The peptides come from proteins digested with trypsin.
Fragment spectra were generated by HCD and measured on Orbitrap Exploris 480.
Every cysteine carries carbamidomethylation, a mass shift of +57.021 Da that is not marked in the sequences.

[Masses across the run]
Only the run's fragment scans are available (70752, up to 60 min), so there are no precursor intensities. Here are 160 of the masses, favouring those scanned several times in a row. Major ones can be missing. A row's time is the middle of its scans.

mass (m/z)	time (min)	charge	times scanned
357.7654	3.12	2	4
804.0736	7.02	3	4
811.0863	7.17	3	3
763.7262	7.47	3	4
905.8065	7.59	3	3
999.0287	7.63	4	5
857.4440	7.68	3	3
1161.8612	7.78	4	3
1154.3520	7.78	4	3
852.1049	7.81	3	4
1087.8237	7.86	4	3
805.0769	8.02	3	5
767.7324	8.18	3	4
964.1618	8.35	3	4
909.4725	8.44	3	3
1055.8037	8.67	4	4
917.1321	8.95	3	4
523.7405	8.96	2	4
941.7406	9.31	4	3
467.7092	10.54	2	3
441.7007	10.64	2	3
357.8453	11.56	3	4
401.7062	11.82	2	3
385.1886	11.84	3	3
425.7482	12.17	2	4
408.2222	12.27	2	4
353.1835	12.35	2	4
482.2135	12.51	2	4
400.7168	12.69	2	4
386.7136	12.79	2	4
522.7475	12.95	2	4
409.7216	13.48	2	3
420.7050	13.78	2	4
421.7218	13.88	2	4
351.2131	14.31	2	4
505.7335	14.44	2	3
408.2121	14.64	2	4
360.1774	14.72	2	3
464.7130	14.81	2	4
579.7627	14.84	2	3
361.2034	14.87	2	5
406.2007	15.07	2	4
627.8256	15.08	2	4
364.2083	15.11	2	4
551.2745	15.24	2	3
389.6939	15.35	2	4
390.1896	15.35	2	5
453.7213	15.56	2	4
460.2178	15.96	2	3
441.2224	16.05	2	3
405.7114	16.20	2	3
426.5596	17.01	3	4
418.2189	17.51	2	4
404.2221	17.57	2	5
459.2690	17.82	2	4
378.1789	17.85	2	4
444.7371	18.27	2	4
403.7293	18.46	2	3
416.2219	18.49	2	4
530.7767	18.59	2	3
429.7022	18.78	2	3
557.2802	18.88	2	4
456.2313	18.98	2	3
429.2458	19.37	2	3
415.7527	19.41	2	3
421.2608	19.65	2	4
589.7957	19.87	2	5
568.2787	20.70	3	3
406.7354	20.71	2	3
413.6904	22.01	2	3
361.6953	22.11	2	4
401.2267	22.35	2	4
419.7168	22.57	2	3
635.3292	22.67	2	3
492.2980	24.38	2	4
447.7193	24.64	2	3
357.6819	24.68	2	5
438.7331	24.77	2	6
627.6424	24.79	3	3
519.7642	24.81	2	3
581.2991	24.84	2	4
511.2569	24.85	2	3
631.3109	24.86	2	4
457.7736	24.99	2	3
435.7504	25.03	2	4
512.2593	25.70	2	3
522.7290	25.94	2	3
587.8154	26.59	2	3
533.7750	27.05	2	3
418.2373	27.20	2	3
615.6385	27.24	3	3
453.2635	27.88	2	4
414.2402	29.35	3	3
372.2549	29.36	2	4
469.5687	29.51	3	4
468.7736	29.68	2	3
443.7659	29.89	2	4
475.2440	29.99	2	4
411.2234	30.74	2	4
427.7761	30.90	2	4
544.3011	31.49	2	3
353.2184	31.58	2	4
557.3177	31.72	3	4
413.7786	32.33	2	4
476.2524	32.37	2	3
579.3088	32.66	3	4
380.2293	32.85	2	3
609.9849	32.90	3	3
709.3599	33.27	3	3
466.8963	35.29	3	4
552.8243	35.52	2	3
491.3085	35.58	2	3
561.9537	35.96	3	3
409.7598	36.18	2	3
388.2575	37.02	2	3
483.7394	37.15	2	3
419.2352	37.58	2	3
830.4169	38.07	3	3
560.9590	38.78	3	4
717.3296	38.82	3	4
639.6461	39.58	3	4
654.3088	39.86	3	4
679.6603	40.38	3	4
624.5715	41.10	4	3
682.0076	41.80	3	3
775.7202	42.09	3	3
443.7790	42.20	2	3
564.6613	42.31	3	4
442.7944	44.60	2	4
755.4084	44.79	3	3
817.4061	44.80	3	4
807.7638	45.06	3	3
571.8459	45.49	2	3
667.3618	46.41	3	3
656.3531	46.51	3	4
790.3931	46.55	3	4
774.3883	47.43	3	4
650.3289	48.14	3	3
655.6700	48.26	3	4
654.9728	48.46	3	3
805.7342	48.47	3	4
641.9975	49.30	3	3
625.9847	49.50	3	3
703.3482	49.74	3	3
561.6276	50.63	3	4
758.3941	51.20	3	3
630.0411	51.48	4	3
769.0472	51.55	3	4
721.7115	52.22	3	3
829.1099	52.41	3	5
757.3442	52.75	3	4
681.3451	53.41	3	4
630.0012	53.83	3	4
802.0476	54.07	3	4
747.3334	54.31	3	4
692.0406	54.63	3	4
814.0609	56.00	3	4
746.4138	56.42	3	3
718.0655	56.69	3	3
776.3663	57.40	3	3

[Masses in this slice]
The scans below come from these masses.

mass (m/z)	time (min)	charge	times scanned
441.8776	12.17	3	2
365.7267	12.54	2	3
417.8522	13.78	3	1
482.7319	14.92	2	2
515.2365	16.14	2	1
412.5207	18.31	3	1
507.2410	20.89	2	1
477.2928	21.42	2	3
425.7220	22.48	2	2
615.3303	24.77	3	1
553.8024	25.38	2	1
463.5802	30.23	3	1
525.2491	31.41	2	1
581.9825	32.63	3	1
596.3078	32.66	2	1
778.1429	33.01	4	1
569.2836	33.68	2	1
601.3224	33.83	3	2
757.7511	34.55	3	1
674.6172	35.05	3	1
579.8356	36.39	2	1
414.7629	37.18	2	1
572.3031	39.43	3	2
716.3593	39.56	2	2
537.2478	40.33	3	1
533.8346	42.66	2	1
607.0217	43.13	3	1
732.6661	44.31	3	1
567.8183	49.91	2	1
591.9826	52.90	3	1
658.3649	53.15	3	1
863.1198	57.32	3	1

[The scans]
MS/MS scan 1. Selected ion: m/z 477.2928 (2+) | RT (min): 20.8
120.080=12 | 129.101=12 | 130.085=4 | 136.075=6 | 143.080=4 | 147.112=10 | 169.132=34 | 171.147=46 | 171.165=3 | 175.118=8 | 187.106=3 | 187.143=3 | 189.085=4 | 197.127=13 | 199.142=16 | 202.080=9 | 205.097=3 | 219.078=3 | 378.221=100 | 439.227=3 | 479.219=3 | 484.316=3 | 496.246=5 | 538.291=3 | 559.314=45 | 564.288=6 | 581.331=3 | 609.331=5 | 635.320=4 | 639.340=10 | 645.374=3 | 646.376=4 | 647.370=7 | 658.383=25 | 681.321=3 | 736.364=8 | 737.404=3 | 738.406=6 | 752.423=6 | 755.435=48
Proposed peptides: {"VVPVANNLK": 0.95}
Ion assignments:
m/z 129.10: y1-H2O
m/z 130.09: y1-NH3
m/z 147.11: y1
m/z 169.13: int. VP-CO
m/z 171.15: a2
m/z 197.13: int. VP
m/z 199.14: b2
m/z 378.22: y7 2+
m/z 496.25: int. PVANN
m/z 559.31: y5
m/z 609.33: int. PVANNL
m/z 658.38: y6
m/z 738.41: y7-NH3
m/z 755.44: y7

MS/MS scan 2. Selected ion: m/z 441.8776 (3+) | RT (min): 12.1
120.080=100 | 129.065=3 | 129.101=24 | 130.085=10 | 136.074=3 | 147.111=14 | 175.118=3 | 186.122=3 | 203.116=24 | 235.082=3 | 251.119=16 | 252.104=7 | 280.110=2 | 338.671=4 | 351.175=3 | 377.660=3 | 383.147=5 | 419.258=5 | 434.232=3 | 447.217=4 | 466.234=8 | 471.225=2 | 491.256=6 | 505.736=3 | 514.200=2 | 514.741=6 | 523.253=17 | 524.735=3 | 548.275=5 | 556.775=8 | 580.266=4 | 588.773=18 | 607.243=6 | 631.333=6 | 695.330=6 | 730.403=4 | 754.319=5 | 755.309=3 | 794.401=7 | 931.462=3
Proposed peptides: {"FMNHVM[+15.9949]ESGKK": 0.99}
Ion assignments:
m/z 120.08: imm(F)
m/z 129.10: y1-H2O
m/z 130.09: y1-NH3
m/z 147.11: y1
m/z 186.12: int. GK
m/z 251.12: a2
m/z 252.10: int. NH
m/z 351.18: int. NHV
m/z 383.15: int. MNH
m/z 419.26: y4
m/z 434.23: y8-CH4SO 2+
m/z 466.23: y8 2+
m/z 491.26: y9-CH4SO 2+
m/z 514.74: y9-NH3 2+
m/z 523.25: y9 2+
m/z 556.78: y10-CH4SO 2+
m/z 580.27: y10-NH3 2+
m/z 588.77: y10 2+
m/z 631.33: y6-CH4SO
m/z 695.33: y6
m/z 730.40: y7-CH4SO
m/z 794.40: y7
m/z 931.46: y8

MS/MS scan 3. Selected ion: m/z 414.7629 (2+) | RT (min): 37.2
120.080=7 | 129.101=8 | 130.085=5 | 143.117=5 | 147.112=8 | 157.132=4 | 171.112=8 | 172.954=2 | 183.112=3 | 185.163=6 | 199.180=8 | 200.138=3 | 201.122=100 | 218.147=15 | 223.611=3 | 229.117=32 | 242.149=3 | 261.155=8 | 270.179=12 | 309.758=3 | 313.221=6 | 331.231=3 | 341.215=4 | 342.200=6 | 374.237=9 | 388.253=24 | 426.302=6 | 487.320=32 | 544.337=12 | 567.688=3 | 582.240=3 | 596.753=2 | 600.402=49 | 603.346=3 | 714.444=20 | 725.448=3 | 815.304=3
Proposed peptides: {"DLLVGLAK": 0.99}
Ion assignments:
m/z 129.10: y1-H2O
m/z 130.09: y1-NH3
m/z 143.12: int. GL-CO
m/z 147.11: y1
m/z 171.11: int. GL
m/z 200.14: y2-H2O
m/z 201.12: a2
m/z 218.15: y2
m/z 229.12: b2
m/z 242.15: int. GLA
m/z 270.18: int. LVG
m/z 313.22: y3-H2O
m/z 331.23: y3
m/z 341.22: int. VGLA
m/z 342.20: b3
m/z 388.25: y4
m/z 487.32: y5
m/z 600.40: y6

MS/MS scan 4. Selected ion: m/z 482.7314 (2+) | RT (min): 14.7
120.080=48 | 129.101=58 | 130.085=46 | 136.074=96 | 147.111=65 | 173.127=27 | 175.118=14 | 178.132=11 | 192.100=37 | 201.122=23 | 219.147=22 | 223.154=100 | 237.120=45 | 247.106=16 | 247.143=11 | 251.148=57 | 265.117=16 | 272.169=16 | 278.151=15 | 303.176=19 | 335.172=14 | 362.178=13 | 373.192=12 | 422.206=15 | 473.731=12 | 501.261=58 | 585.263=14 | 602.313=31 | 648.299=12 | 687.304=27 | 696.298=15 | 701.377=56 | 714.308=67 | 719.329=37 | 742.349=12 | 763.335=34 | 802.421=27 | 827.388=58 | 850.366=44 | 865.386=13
Proposed peptides: {"HIEYSGMK": 0.99}
Ion assignments:
m/z 129.10: y1-H2O
m/z 130.09: y1-NH3
m/z 136.07: imm(Y)
m/z 147.11: y1
m/z 223.15: a2
m/z 251.15: b2
m/z 278.15: y2
m/z 335.17: y3
m/z 362.18: b3-H2O
m/z 422.21: y4
m/z 585.26: y5
m/z 687.30: b6
m/z 696.30: y6-H2O
m/z 714.31: y6
m/z 827.39: y7

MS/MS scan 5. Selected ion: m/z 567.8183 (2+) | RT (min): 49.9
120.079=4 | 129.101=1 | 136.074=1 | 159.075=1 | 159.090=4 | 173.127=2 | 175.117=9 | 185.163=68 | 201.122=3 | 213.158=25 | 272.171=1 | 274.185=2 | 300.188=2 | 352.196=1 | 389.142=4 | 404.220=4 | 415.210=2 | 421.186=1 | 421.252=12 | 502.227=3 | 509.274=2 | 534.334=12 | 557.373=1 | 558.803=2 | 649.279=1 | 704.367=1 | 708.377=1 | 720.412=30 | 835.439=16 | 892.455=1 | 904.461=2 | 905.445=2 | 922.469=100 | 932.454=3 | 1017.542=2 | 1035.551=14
Proposed peptides: {"VLSDWIFVR": 0.99}
Ion assignments:
m/z 120.08: imm(F)
m/z 159.09: imm(W)
m/z 173.13: int. LS-CO
m/z 175.12: y1
m/z 185.16: a2
m/z 201.12: int. LS
m/z 213.16: b2
m/z 274.19: y2
m/z 300.19: b3
m/z 352.20: y5-NH3 2+
m/z 389.14: int. SDW
m/z 415.21: b4
m/z 421.25: y3
m/z 502.23: int. LSDW
m/z 509.27: y8-H2O 2+
m/z 534.33: y4
m/z 558.80: precursor-H2O 2+
m/z 720.41: y5
m/z 835.44: y6
m/z 904.46: y7-H2O
m/z 905.45: y7-NH3
m/z 922.47: y7
m/z 1017.54: y8-H2O
m/z 1035.55: y8

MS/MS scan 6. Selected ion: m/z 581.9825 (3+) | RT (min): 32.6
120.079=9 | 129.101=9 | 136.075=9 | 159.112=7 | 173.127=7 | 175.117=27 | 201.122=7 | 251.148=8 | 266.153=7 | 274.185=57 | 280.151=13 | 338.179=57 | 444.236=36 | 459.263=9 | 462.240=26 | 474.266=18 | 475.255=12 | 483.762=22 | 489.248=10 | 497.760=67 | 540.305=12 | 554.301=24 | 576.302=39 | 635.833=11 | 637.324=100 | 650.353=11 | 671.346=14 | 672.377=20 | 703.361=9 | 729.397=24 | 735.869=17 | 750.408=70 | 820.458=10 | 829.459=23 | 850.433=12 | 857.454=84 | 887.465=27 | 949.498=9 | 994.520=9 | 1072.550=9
Proposed peptides: {"RGFTPLGQHLYAEVR": 0.99}
Ion assignments:
m/z 120.08: imm(F)
m/z 136.08: imm(Y)
m/z 175.12: y1
m/z 251.15: int. HL
m/z 274.19: y2
m/z 280.15: b5 2+
m/z 444.24: y7 2+
m/z 462.24: b4
m/z 474.27: y4
m/z 489.25: b9-NH3 2+
m/z 497.76: b9 2+
m/z 554.30: b10 2+
m/z 576.30: precursor-NH3 3+
m/z 635.83: b11 2+
m/z 637.32: y5
m/z 671.35: b12 2+
m/z 672.38: b6
m/z 729.40: b7
m/z 735.87: b13 2+
m/z 750.41: y6
m/z 829.46: a8
m/z 857.45: b8
m/z 887.47: y7
m/z 994.52: b9
m/z 1072.55: y9

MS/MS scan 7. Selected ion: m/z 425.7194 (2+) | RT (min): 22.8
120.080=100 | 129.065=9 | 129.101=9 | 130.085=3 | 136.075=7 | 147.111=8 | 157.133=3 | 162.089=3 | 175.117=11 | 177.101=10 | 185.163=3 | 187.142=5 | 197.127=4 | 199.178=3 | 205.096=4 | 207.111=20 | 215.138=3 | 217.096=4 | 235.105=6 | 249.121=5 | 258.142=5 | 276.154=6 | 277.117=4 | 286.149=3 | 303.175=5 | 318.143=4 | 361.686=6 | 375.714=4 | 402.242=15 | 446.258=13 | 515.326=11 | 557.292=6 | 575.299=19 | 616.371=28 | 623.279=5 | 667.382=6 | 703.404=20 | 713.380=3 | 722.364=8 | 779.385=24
Proposed peptides: {"AGFEAVEK": 0.99}
Ion assignments:
m/z 120.08: imm(F)
m/z 129.07: b2
m/z 129.10: y1-H2O
m/z 130.09: y1-NH3
m/z 147.11: y1
m/z 177.10: int. GF-CO
m/z 205.10: int. GF
m/z 249.12: int. FE-CO
m/z 258.14: y2-H2O
m/z 276.15: y2
m/z 277.12: int. FE
m/z 361.69: y6 2+
m/z 446.26: y4
m/z 557.29: y5-H2O
m/z 575.30: y5
m/z 722.36: y6
m/z 779.39: y7

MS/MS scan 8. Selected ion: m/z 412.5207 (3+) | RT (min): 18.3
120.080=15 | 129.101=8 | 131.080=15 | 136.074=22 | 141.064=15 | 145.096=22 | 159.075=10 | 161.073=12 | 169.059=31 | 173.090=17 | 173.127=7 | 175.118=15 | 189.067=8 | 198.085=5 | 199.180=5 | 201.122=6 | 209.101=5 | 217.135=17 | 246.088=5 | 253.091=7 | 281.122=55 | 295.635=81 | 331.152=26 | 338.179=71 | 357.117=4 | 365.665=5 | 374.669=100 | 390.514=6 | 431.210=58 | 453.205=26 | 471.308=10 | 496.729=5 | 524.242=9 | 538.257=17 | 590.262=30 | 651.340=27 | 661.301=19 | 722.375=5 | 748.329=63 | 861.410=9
Proposed peptides: {"EGGMISAHDYR": 0.99}
Ion assignments:
m/z 136.07: imm(Y)
m/z 159.08: a2
m/z 161.07: int. GM-CO
m/z 169.06: b2-H2O
m/z 173.13: int. IS-CO
m/z 175.12: y1
m/z 189.07: int. GM
m/z 201.12: int. IS
m/z 209.10: int. AH
m/z 246.09: int. GGM
m/z 253.09: int. HD
m/z 295.64: y4 2+
m/z 331.15: y5 2+
m/z 338.18: y2
m/z 357.12: b4-H2O
m/z 365.67: y6-H2O 2+
m/z 374.67: y6 2+
m/z 431.21: y7 2+
m/z 453.21: y3
m/z 496.73: y8 2+
m/z 590.26: y4
m/z 661.30: y5
m/z 748.33: y6
m/z 861.41: y7

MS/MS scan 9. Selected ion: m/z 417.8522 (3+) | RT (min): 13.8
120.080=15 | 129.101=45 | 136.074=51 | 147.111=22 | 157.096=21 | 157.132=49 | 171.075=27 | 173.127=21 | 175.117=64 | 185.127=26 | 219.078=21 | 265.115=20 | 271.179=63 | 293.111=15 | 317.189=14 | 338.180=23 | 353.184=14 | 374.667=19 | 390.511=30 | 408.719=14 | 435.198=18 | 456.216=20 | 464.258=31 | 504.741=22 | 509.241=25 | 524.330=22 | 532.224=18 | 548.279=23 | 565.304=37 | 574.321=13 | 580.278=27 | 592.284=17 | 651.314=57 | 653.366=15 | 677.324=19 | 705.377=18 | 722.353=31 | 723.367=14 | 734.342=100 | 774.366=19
Against scan 8, the neutral mass is about 15.99 Da heavier. The peaks in common include that scan's y1, y2 and y6 2+.
Proposed peptides: {"EGGM[+15.9949]ISAHDYR": 0.90}
Ion assignments:
m/z 136.07: imm(Y)
m/z 175.12: y1
m/z 338.18: y2
m/z 374.67: y6 2+
m/z 435.20: y3-H2O
m/z 504.74: y8 2+

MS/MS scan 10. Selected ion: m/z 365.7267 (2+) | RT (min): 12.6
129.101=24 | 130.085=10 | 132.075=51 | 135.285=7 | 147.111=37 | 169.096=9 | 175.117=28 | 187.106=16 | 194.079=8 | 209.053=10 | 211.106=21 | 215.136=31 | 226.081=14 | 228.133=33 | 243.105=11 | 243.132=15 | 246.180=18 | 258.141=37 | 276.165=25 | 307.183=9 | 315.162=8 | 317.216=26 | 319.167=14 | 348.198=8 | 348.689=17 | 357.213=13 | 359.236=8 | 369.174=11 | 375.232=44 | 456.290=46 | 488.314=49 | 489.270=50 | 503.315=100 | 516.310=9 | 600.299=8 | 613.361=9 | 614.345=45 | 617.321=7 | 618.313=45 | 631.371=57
Proposed peptides: {"VQSVAVK": 0.98}
Ion assignments:
m/z 129.10: y1-H2O
m/z 130.09: y1-NH3
m/z 147.11: y1
m/z 211.11: b2-NH3
m/z 228.13: b2
m/z 246.18: y2
m/z 258.14: int. SVA
m/z 307.18: y6-H2O 2+
m/z 315.16: b3
m/z 317.22: y3
m/z 357.21: precursor-NH3 2+
m/z 503.32: y5
m/z 613.36: y6-H2O
m/z 614.35: y6-NH3
m/z 631.37: y6

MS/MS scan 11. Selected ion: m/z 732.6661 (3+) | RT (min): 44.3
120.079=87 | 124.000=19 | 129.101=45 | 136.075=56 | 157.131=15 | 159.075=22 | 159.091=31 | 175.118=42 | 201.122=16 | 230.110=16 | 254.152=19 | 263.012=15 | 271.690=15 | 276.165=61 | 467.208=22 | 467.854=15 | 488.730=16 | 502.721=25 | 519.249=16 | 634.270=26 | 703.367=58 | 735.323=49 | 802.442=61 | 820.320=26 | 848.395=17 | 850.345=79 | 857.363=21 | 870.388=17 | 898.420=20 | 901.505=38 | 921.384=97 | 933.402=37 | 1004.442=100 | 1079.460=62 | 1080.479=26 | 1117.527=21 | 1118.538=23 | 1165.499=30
Proposed peptides: {"GDTHFDFLALSAADTDQDTR": 0.99}
Ion assignments:
m/z 120.08: imm(F)
m/z 159.08: int. SA
m/z 175.12: y1
m/z 201.12: int. LS
m/z 230.11: int. SAA
m/z 276.17: y2
m/z 467.21: b8 2+
m/z 502.72: b9 2+
m/z 519.25: y4
m/z 634.27: y5
m/z 735.32: y6
m/z 820.32: b7
m/z 850.35: y7
m/z 921.38: y8
m/z 933.40: b8
m/z 1004.44: b9
m/z 1079.46: y10
m/z 1117.53: b10
m/z 1118.54: b10 iso1

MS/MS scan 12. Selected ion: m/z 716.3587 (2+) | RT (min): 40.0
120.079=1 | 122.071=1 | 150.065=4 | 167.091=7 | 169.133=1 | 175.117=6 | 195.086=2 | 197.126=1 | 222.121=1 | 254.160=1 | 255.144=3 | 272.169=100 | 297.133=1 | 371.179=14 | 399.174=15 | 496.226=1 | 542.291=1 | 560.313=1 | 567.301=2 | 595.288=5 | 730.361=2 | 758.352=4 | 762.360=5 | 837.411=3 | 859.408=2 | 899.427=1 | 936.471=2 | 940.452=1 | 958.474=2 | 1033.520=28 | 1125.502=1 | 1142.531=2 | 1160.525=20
Proposed peptides: {"GFGHPVYTVSDPR": 0.99}
Ion assignments:
m/z 120.08: imm(F)
m/z 167.09: int. GH-CO
m/z 169.13: int. PV-CO
m/z 175.12: y1
m/z 195.09: int. GH
m/z 197.13: int. PV
m/z 254.16: y2-H2O
m/z 255.14: y2-NH3
m/z 272.17: y2
m/z 371.18: a4
m/z 399.17: b4
m/z 496.23: b5
m/z 567.30: a6
m/z 595.29: b6
m/z 730.36: a7
m/z 758.35: b7
m/z 837.41: y7
m/z 859.41: b8
m/z 936.47: y8
m/z 940.45: b9-H2O
m/z 958.47: b9
m/z 1033.52: y9
m/z 1160.53: b11

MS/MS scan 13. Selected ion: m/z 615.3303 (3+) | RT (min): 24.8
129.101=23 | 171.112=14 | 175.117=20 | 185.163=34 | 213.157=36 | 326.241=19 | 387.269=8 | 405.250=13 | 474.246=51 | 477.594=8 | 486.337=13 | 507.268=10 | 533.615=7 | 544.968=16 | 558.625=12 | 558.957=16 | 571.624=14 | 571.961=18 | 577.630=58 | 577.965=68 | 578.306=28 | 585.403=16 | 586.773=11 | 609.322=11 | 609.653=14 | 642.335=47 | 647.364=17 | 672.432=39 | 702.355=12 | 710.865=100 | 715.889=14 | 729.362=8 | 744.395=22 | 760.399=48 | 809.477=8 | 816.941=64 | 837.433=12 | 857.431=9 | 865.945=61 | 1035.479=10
Proposed peptides: {"IGGEGHNLQEHSVVLVR": 0.99}
Ion assignments:
m/z 171.11: b2
m/z 175.12: y1
m/z 387.27: y3
m/z 405.25: y7 2+
m/z 486.34: y4
m/z 558.63: y15 3+
m/z 558.96: y15 3+ iso1
m/z 577.63: y16 3+
m/z 577.97: y16 3+ iso1
m/z 585.40: y5
m/z 586.77: b11 2+
m/z 609.32: precursor-H2O 3+
m/z 609.65: precursor-NH3 3+
m/z 647.36: y11 2+
m/z 672.43: y6
m/z 715.89: y12 2+
m/z 729.36: b14 2+
m/z 744.40: y13 2+
m/z 837.43: y15 2+
m/z 857.43: y16-NH3 2+
m/z 865.95: y16 2+
m/z 1035.48: b10

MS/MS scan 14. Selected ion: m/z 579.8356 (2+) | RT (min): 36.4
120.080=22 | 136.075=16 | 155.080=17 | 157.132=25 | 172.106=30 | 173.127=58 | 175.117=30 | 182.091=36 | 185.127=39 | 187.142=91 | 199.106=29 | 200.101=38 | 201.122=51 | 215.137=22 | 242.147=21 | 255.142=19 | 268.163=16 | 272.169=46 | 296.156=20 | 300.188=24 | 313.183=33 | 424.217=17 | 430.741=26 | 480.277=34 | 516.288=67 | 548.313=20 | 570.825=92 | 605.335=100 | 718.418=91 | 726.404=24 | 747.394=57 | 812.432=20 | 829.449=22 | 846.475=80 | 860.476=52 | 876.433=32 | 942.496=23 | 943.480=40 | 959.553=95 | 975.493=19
Proposed peptides: {"QAIQLGYIPR": 0.99}
Ion assignments:
m/z 136.08: imm(Y)
m/z 157.13: int. AI-CO
m/z 172.11: a2
m/z 175.12: y1
m/z 182.09: b2-H2O
m/z 185.13: int. AI
m/z 200.10: b2
m/z 242.15: int. IQ
m/z 255.14: y2-NH3
m/z 272.17: y2
m/z 296.16: b3-NH3
m/z 313.18: b3
m/z 424.22: b4-NH3
m/z 548.31: y4
m/z 570.83: precursor-H2O 2+
m/z 605.34: y5
m/z 718.42: y6
m/z 829.45: y7-NH3
m/z 846.48: y7
m/z 959.55: y8

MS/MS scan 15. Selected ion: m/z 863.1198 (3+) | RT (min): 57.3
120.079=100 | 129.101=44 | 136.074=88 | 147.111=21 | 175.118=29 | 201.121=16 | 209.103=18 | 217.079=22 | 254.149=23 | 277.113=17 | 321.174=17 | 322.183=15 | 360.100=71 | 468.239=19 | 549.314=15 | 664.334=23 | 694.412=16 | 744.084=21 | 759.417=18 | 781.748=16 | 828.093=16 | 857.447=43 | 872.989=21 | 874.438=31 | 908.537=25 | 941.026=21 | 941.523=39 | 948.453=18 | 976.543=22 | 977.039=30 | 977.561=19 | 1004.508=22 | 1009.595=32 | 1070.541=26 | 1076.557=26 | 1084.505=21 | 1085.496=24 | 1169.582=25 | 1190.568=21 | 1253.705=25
Proposed peptides: {"DEDYIAHLLVANSHTTLLLFSSK": 0.99}
Ion assignments:
m/z 120.08: imm(F)
m/z 129.10: y1-H2O
m/z 136.07: imm(Y)
m/z 147.11: y1
m/z 209.10: int. AH
m/z 217.08: a2
m/z 321.17: y3
m/z 322.18: int. IAH
m/z 360.10: b3
m/z 468.24: y4
m/z 694.41: y6
m/z 759.42: y14 2+
m/z 908.54: y8
m/z 941.03: y17 2+
m/z 941.52: y17 2+ iso1
m/z 976.54: y18 2+
m/z 977.04: y18 2+ iso1
m/z 1169.58: b10

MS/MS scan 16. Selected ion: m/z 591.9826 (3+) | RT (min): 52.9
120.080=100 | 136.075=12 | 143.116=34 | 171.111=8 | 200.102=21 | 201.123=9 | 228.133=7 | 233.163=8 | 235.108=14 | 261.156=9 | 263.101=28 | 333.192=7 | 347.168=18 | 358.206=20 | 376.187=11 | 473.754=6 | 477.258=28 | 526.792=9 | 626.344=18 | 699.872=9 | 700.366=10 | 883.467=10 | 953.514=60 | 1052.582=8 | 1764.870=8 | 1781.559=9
Proposed peptides: {"FDLFAQVPHLTFPGGK": 0.90}
Ion assignments:
m/z 120.08: imm(F)
m/z 200.10: int. AQ
m/z 228.13: int. QV
m/z 235.11: a2
m/z 261.16: y3
m/z 263.10: b2
m/z 347.17: int. FAQ
m/z 358.21: y4
m/z 376.19: b3
m/z 477.26: y9 2+
m/z 526.79: y10 2+
m/z 626.34: y12 2+
m/z 699.87: y13 2+
m/z 700.37: b12-NH3 2+
m/z 953.51: y9
m/z 1052.58: y10

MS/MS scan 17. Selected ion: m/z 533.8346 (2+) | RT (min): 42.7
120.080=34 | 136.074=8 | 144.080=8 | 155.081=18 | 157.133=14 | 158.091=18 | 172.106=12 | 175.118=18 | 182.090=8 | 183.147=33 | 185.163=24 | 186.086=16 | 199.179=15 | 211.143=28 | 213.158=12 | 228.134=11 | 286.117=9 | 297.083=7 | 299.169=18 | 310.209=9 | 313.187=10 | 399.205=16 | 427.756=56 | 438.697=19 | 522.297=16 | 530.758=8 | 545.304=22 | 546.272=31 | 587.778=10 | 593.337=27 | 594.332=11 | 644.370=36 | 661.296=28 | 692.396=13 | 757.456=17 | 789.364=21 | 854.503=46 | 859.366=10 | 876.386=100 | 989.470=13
Proposed peptides: {"VLPLVEAVAR": 0.99}
Ion assignments:
m/z 158.09: y1-NH3
m/z 175.12: y1
m/z 185.16: a2
m/z 213.16: b2
m/z 310.21: b3
m/z 427.76: y8 2+
m/z 545.30: y5
m/z 644.37: y6
m/z 757.46: y7
m/z 854.50: y8
Further peaks fit a co-eluting peptide: QALINAISQDFSHR, 3+, precursor 533.95. Ions: b3 313.19, y3 399.21, y4 546.27, y6 789.36, y7 876.39, y8 989.47

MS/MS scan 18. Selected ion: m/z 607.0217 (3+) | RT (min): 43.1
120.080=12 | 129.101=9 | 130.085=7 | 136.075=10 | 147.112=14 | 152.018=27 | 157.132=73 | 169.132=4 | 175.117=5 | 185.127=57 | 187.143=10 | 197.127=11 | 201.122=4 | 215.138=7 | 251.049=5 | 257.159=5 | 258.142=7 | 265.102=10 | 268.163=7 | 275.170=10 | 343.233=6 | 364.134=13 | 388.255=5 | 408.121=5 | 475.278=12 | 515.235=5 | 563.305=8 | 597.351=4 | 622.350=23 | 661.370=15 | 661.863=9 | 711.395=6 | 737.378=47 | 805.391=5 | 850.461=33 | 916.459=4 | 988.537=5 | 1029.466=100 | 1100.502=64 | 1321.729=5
Proposed peptides: {"LTAIVPVHFINEAAPVK": 0.90}
Ion assignments:
m/z 120.08: imm(F)
m/z 129.10: y1-H2O
m/z 130.09: y1-NH3
m/z 147.11: y1
m/z 187.14: a2
m/z 197.13: b2-H2O
m/z 215.14: b2
m/z 268.16: b3-H2O
m/z 343.23: y3
m/z 563.31: y10 2+
m/z 661.37: y12 2+
m/z 988.54: y9
m/z 1321.73: y12

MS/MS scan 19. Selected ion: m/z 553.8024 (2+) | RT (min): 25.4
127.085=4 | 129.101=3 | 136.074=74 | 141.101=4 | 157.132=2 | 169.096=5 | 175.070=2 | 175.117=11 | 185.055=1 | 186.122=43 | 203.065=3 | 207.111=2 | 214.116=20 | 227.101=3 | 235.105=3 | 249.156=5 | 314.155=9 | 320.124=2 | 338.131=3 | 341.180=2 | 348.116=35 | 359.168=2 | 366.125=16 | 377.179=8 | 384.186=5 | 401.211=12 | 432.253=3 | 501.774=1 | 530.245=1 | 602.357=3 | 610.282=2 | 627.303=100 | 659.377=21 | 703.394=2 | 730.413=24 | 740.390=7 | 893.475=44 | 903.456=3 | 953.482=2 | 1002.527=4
Proposed peptides: {"NVYAGGIGTVR": 0.99}
Ion assignments:
m/z 136.07: imm(Y)
m/z 175.12: y1
m/z 186.12: a2
m/z 207.11: int. YA-CO
m/z 214.12: b2
m/z 235.11: int. YA
m/z 359.17: b3-H2O
m/z 377.18: b3
m/z 432.25: y4
m/z 602.36: y6
m/z 659.38: y7
m/z 730.41: y8
m/z 893.48: y9

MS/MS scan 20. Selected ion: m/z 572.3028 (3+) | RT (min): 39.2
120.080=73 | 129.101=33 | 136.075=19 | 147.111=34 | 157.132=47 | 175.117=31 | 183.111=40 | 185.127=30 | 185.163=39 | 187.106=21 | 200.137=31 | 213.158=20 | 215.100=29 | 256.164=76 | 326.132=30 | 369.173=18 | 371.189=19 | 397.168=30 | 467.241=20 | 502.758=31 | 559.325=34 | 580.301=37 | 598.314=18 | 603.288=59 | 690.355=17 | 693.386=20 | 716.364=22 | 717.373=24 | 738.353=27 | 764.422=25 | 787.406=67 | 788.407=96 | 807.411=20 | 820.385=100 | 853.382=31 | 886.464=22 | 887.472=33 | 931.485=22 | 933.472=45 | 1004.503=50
Proposed peptides: {"QVDALAIAIGTSHGAYK": 0.90}
Ion assignments:
m/z 129.10: y1-H2O
m/z 136.08: imm(Y)
m/z 147.11: y1
m/z 200.14: a2
m/z 256.16: int. ALA
m/z 326.13: b3-NH3
m/z 371.19: int. DALA
m/z 397.17: b4-NH3
m/z 467.24: y9 2+
m/z 502.76: y10 2+
m/z 580.30: b6-H2O
m/z 598.31: b6
m/z 693.39: b7-H2O
m/z 764.42: b8-H2O
m/z 820.39: y8
m/z 933.47: y9
m/z 1004.50: y10

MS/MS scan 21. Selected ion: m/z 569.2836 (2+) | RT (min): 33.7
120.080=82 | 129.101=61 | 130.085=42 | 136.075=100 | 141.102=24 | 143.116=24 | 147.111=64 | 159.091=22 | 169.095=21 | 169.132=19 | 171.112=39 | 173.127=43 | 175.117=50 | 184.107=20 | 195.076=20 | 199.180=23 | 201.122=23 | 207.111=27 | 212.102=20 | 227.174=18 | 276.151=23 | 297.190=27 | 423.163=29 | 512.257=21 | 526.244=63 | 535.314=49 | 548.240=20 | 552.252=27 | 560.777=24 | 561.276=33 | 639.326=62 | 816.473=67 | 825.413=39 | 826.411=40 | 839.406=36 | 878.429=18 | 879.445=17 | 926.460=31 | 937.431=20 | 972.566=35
Proposed peptides: {"NPTWLSYEK": 0.99}
Ion assignments:
m/z 129.10: y1-H2O
m/z 130.09: y1-NH3
m/z 136.08: imm(Y)
m/z 147.11: y1
m/z 159.09: imm(W)
m/z 184.11: a2
m/z 195.08: b2-NH3
m/z 212.10: b2
m/z 276.15: y2
m/z 512.26: y8 2+
m/z 526.24: y4
m/z 560.78: precursor-NH3 2+
m/z 561.28: precursor-NH3 2+ iso1
m/z 639.33: y5
m/z 825.41: y6
m/z 826.41: y6 iso1
m/z 926.46: y7

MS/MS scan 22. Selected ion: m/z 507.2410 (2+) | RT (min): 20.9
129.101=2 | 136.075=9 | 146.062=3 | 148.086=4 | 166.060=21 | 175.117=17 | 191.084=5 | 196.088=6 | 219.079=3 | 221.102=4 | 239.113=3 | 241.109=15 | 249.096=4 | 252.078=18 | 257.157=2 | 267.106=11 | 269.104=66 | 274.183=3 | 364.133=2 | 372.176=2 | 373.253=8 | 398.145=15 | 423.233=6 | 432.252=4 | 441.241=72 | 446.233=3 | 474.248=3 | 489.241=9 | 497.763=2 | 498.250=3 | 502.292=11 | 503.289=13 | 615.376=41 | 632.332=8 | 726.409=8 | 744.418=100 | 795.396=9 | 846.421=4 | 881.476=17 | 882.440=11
Proposed peptides: {"MSYEAAVSR": 0.90}
Ion assignments:
m/z 136.08: imm(Y)
m/z 175.12: y1
m/z 191.08: a2
m/z 219.08: b2
m/z 364.13: b3-H2O
m/z 432.25: y4
m/z 503.29: y5
m/z 632.33: y6
m/z 795.40: y7
m/z 882.44: y8
Further peaks fit a co-eluting peptide: MHELEVVR, 2+, precursor 506.77. Ions: b2 269.10, y2 274.18, y3 373.25, b3 398.15, y4 502.29, y5 615.38, y6 744.42, y7 881.48

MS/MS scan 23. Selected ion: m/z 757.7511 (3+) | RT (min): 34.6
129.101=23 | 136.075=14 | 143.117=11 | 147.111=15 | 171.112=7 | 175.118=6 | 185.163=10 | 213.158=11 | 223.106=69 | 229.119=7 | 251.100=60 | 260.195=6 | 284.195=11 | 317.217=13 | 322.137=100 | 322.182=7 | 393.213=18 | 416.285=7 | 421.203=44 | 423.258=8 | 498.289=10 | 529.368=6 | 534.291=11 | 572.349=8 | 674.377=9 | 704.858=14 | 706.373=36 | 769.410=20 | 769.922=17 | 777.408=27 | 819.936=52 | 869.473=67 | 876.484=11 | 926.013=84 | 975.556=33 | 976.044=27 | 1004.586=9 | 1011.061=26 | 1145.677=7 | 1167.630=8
Proposed peptides: {"SYAVIVTGGKQYKVAPGEYLK": 0.99}
Ion assignments:
m/z 129.10: y1-H2O
m/z 136.08: imm(Y)
m/z 143.12: int. AV-CO
m/z 147.11: y1
m/z 171.11: int. AV
m/z 185.16: int. VI-CO
m/z 213.16: int. VI
m/z 223.11: a2
m/z 251.10: b2
m/z 260.20: y2
m/z 284.20: int. AVI
m/z 322.14: b3
m/z 393.21: a4
m/z 421.20: b4
m/z 423.26: y3
m/z 534.29: b5
m/z 674.38: y19 3+
m/z 706.37: y6
m/z 769.41: y14 2+
m/z 777.41: y7
m/z 819.94: y15 2+
m/z 869.47: y16 2+
m/z 876.48: y8
m/z 926.01: y17 2+
m/z 975.56: y18 2+
m/z 1004.59: y9
m/z 1011.06: y19 2+
m/z 1167.63: y10

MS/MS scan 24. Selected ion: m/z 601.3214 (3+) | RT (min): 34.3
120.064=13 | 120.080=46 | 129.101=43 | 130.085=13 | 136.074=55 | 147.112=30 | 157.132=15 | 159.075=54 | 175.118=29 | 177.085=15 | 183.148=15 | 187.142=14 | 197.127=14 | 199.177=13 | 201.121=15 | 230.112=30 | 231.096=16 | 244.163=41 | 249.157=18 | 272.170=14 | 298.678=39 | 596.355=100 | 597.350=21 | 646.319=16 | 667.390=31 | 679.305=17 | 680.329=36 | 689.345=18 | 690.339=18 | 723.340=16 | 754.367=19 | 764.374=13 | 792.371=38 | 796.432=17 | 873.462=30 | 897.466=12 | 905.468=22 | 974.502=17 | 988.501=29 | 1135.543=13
Proposed peptides: {"SEEHPVLLTEAPLNPR": 0.90}
Ion assignments:
m/z 175.12: y1
m/z 272.17: y2
m/z 298.68: y5 2+
m/z 596.36: y5
m/z 667.39: y6
m/z 679.31: b6
m/z 792.37: b7
m/z 796.43: y7
m/z 897.47: y8
m/z 905.47: b8
m/z 988.50: b9-H2O
m/z 1135.54: b10

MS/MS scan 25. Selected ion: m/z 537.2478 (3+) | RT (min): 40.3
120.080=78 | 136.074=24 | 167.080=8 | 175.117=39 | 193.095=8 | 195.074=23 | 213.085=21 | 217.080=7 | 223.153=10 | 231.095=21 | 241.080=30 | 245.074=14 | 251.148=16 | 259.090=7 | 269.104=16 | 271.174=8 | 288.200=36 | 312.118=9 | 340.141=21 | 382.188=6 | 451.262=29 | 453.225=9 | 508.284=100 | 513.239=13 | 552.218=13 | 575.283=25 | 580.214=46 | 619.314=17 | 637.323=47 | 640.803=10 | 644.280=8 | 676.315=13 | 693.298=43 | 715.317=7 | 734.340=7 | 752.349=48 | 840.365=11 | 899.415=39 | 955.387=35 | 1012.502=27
Proposed peptides: {"EEAMHLFDEGYIR": 0.99}
Ion assignments:
m/z 120.08: imm(F)
m/z 136.07: imm(Y)
m/z 175.12: y1
m/z 217.08: int. DE-CO
m/z 223.15: int. HL-CO
m/z 231.10: a2
m/z 241.08: b2-H2O
m/z 245.07: int. DE
m/z 251.15: int. HL
m/z 259.09: b2
m/z 269.10: int. MH
m/z 271.17: y2-NH3
m/z 288.20: y2
m/z 312.12: b3-H2O
m/z 340.14: int. AMH
m/z 382.19: int. MHL
m/z 451.26: y3
m/z 453.23: int. AMHL
m/z 508.28: y4
m/z 513.24: int. HLFD
m/z 575.28: y9 2+
m/z 580.21: b5-H2O
m/z 619.31: y5-H2O
m/z 637.32: y5
m/z 640.80: y10 2+
m/z 676.32: y11 2+
m/z 693.30: b6-H2O
m/z 734.34: y6-H2O
m/z 752.35: y6
m/z 840.37: b7-H2O
m/z 899.42: y7
m/z 955.39: b8-H2O
m/z 1012.50: y8

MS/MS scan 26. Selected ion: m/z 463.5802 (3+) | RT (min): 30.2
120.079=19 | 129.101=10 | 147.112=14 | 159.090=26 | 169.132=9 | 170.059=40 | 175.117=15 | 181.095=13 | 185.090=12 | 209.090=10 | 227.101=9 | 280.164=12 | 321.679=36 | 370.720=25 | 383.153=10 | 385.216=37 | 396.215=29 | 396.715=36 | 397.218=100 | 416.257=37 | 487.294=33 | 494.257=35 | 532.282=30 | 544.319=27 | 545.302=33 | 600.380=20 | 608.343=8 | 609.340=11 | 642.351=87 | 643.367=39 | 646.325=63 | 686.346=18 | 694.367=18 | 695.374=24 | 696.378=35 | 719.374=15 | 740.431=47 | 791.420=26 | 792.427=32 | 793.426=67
Proposed peptides: {"RIDFNTPELQR": 0.99}
Ion assignments:
m/z 120.08: imm(F)
m/z 175.12: y1
m/z 321.68: y5 2+
m/z 385.22: b3
m/z 416.26: y3
m/z 532.28: b4
m/z 545.30: y4
m/z 642.35: y5
m/z 646.33: b5

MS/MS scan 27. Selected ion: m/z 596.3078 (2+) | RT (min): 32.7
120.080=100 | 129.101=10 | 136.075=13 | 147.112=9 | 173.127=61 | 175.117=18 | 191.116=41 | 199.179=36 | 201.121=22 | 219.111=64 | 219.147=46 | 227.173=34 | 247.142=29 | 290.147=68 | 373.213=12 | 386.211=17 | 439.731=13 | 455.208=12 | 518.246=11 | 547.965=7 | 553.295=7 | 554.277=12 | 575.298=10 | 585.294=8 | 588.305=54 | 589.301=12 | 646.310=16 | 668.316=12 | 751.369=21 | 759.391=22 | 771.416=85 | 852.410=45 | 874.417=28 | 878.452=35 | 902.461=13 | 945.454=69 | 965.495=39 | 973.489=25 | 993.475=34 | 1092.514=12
Proposed peptides: {"FAAMPVEEVAK": 0.99}
Ion assignments:
m/z 120.08: imm(F)
m/z 129.10: y1-H2O
m/z 147.11: y1
m/z 191.12: a2
m/z 201.12: y2-NH3
m/z 219.11: b2
m/z 290.15: b3
m/z 386.21: y7 2+
m/z 455.21: int. PVEE
m/z 518.25: b5
m/z 554.28: int. PVEEV
m/z 575.30: y5
m/z 771.42: y7
m/z 902.46: y8
m/z 973.49: y9

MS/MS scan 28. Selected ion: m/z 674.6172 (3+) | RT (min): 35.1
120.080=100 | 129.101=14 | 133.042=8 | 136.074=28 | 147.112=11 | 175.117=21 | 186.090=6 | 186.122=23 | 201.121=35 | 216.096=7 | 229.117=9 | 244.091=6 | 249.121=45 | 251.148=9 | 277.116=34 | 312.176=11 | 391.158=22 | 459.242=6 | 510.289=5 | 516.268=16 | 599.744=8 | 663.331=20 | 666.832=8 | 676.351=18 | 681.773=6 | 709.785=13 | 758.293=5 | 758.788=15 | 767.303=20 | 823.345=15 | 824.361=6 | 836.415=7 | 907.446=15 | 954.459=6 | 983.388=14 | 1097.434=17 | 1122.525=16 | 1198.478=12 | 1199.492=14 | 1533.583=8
Proposed peptides: {"FENVNGYTNCCFGFHR": 0.99}
Ion assignments:
m/z 120.08: imm(F)
m/z 133.04: imm(C(cam))
m/z 136.07: imm(Y)
m/z 175.12: y1
m/z 216.10: int. TN
m/z 244.09: int. EN
m/z 249.12: a2
m/z 277.12: b2
m/z 312.18: y2
m/z 391.16: b3
m/z 459.24: y3
m/z 516.27: y4
m/z 599.74: y9 2+
m/z 663.33: y5
m/z 709.79: y11 2+
m/z 758.29: y12-NH3 2+
m/z 824.36: b7
m/z 983.39: y7
m/z 1097.43: y8
m/z 1198.48: y9

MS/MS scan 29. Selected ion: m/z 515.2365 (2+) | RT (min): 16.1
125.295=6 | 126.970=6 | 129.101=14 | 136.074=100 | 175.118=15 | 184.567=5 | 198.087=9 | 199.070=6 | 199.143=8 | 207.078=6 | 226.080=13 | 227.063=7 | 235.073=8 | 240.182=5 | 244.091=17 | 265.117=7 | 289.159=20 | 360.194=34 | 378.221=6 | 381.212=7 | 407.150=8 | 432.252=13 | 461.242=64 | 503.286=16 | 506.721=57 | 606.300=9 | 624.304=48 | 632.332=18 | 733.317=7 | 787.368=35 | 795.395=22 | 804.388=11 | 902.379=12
Against scan 22, the neutral mass is about 15.99 Da heavier. Shared peaks include scan 22's y1, y4, y5, y6 and y7. Moved by the same mass: scan 22's b2 to 235.07.
Proposed peptides: {"M[+15.9949]SYEAAVSR": 0.99}
Ion assignments:
m/z 136.07: imm(Y)
m/z 175.12: y1
m/z 207.08: a2
m/z 235.07: b2
m/z 432.25: y4
m/z 503.29: y5
m/z 506.72: precursor-NH3 2+
m/z 632.33: y6
m/z 795.40: y7

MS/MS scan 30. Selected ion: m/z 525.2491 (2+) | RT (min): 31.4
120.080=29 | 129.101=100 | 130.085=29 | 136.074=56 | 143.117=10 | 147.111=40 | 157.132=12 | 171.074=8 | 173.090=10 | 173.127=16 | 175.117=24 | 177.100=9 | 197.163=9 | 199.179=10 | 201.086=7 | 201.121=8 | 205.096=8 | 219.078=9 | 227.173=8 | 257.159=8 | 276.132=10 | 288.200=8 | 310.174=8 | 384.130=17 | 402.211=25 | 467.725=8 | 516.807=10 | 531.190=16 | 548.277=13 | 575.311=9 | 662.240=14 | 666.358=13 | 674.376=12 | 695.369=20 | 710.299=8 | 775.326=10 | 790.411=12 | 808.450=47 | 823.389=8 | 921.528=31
Proposed peptides: {"DMHFMLQK": 0.99}
Ion assignments:
m/z 120.08: imm(F)
m/z 129.10: y1-H2O
m/z 130.09: y1-NH3
m/z 147.11: y1
m/z 219.08: a2
m/z 257.16: y2-H2O
m/z 384.13: b3
m/z 402.21: y6 2+
m/z 467.73: y7 2+
m/z 531.19: b4
m/z 662.24: b5
m/z 666.36: y5
m/z 775.33: b6

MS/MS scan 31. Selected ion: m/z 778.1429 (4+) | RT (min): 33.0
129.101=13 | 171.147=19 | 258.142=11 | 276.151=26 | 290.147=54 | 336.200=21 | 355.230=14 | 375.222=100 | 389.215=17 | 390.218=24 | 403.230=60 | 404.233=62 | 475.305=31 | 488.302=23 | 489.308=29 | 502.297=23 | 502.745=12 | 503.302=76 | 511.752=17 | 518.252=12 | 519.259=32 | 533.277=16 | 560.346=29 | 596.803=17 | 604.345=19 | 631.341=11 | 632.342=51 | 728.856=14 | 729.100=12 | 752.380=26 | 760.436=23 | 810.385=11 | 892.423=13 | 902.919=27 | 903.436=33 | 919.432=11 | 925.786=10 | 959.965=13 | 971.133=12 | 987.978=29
Proposed peptides: {"VVHVFTHDSIGLGEDGPTHQSIEHAASLR": 0.90}
Ion assignments:
m/z 171.15: a2
m/z 336.20: b3
m/z 502.75: b9-H2O 2+
m/z 511.75: b9 2+
m/z 596.80: b11 2+
m/z 752.38: y14 2+
m/z 892.42: y25 3+
m/z 902.92: y17 2+
m/z 971.13: y27 3+
m/z 987.98: y19 2+

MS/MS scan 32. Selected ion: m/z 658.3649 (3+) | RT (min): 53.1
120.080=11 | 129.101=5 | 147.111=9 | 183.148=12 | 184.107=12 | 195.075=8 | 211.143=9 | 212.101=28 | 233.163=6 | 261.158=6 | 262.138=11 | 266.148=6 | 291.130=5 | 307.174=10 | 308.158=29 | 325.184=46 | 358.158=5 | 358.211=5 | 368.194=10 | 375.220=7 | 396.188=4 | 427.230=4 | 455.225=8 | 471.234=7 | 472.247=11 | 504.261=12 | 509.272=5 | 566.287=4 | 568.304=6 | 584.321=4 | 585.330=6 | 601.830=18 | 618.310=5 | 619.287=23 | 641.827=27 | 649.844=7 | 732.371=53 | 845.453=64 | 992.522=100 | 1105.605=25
Proposed peptides: {"AYVHLPTASLQLIYDLR": 0.55}
Ion assignments:
m/z 427.23: b8 2+
m/z 471.23: b4
m/z 566.29: y4
m/z 584.32: b5

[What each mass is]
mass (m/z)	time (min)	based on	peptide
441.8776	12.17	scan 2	FMNHVM[+15.9949]ESGKK
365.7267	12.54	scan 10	VQSVAVK
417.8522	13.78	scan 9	EGGM[+15.9949]ISAHDYR
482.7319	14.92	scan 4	HIEYSGMK
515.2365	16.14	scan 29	M[+15.9949]SYEAAVSR
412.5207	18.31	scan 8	EGGMISAHDYR
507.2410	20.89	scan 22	MSYEAAVSR
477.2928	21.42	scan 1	VVPVANNLK
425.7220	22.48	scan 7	AGFEAVEK
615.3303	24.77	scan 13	IGGEGHNLQEHSVVLVR
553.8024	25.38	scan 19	NVYAGGIGTVR
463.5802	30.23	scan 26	RIDFNTPELQR
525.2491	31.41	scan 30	DMHFMLQK
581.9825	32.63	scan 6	RGFTPLGQHLYAEVR
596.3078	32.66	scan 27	FAAMPVEEVAK
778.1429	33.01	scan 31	VVHVFTHDSIGLGEDGPTHQSIEHAASLR
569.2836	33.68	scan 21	NPTWLSYEK
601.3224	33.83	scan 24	SEEHPVLLTEAPLNPR
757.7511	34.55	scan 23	SYAVIVTGGKQYKVAPGEYLK
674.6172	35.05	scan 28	FENVNGYTNCCFGFHR
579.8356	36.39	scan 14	QAIQLGYIPR
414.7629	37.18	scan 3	DLLVGLAK
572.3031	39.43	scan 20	QVDALAIAIGTSHGAYK
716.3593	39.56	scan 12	GFGHPVYTVSDPR
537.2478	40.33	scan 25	EEAMHLFDEGYIR
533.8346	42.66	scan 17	VLPLVEAVAR
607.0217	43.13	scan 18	LTAIVPVHFINEAAPVK
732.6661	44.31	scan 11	GDTHFDFLALSAADTDQDTR
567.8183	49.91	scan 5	VLSDWIFVR
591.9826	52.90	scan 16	FDLFAQVPHLTFPGGK
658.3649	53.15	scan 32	AYVHLPTASLQLIYDLR (uncertain)
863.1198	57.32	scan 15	DEDYIAHLLVANSHTTLLLFSSK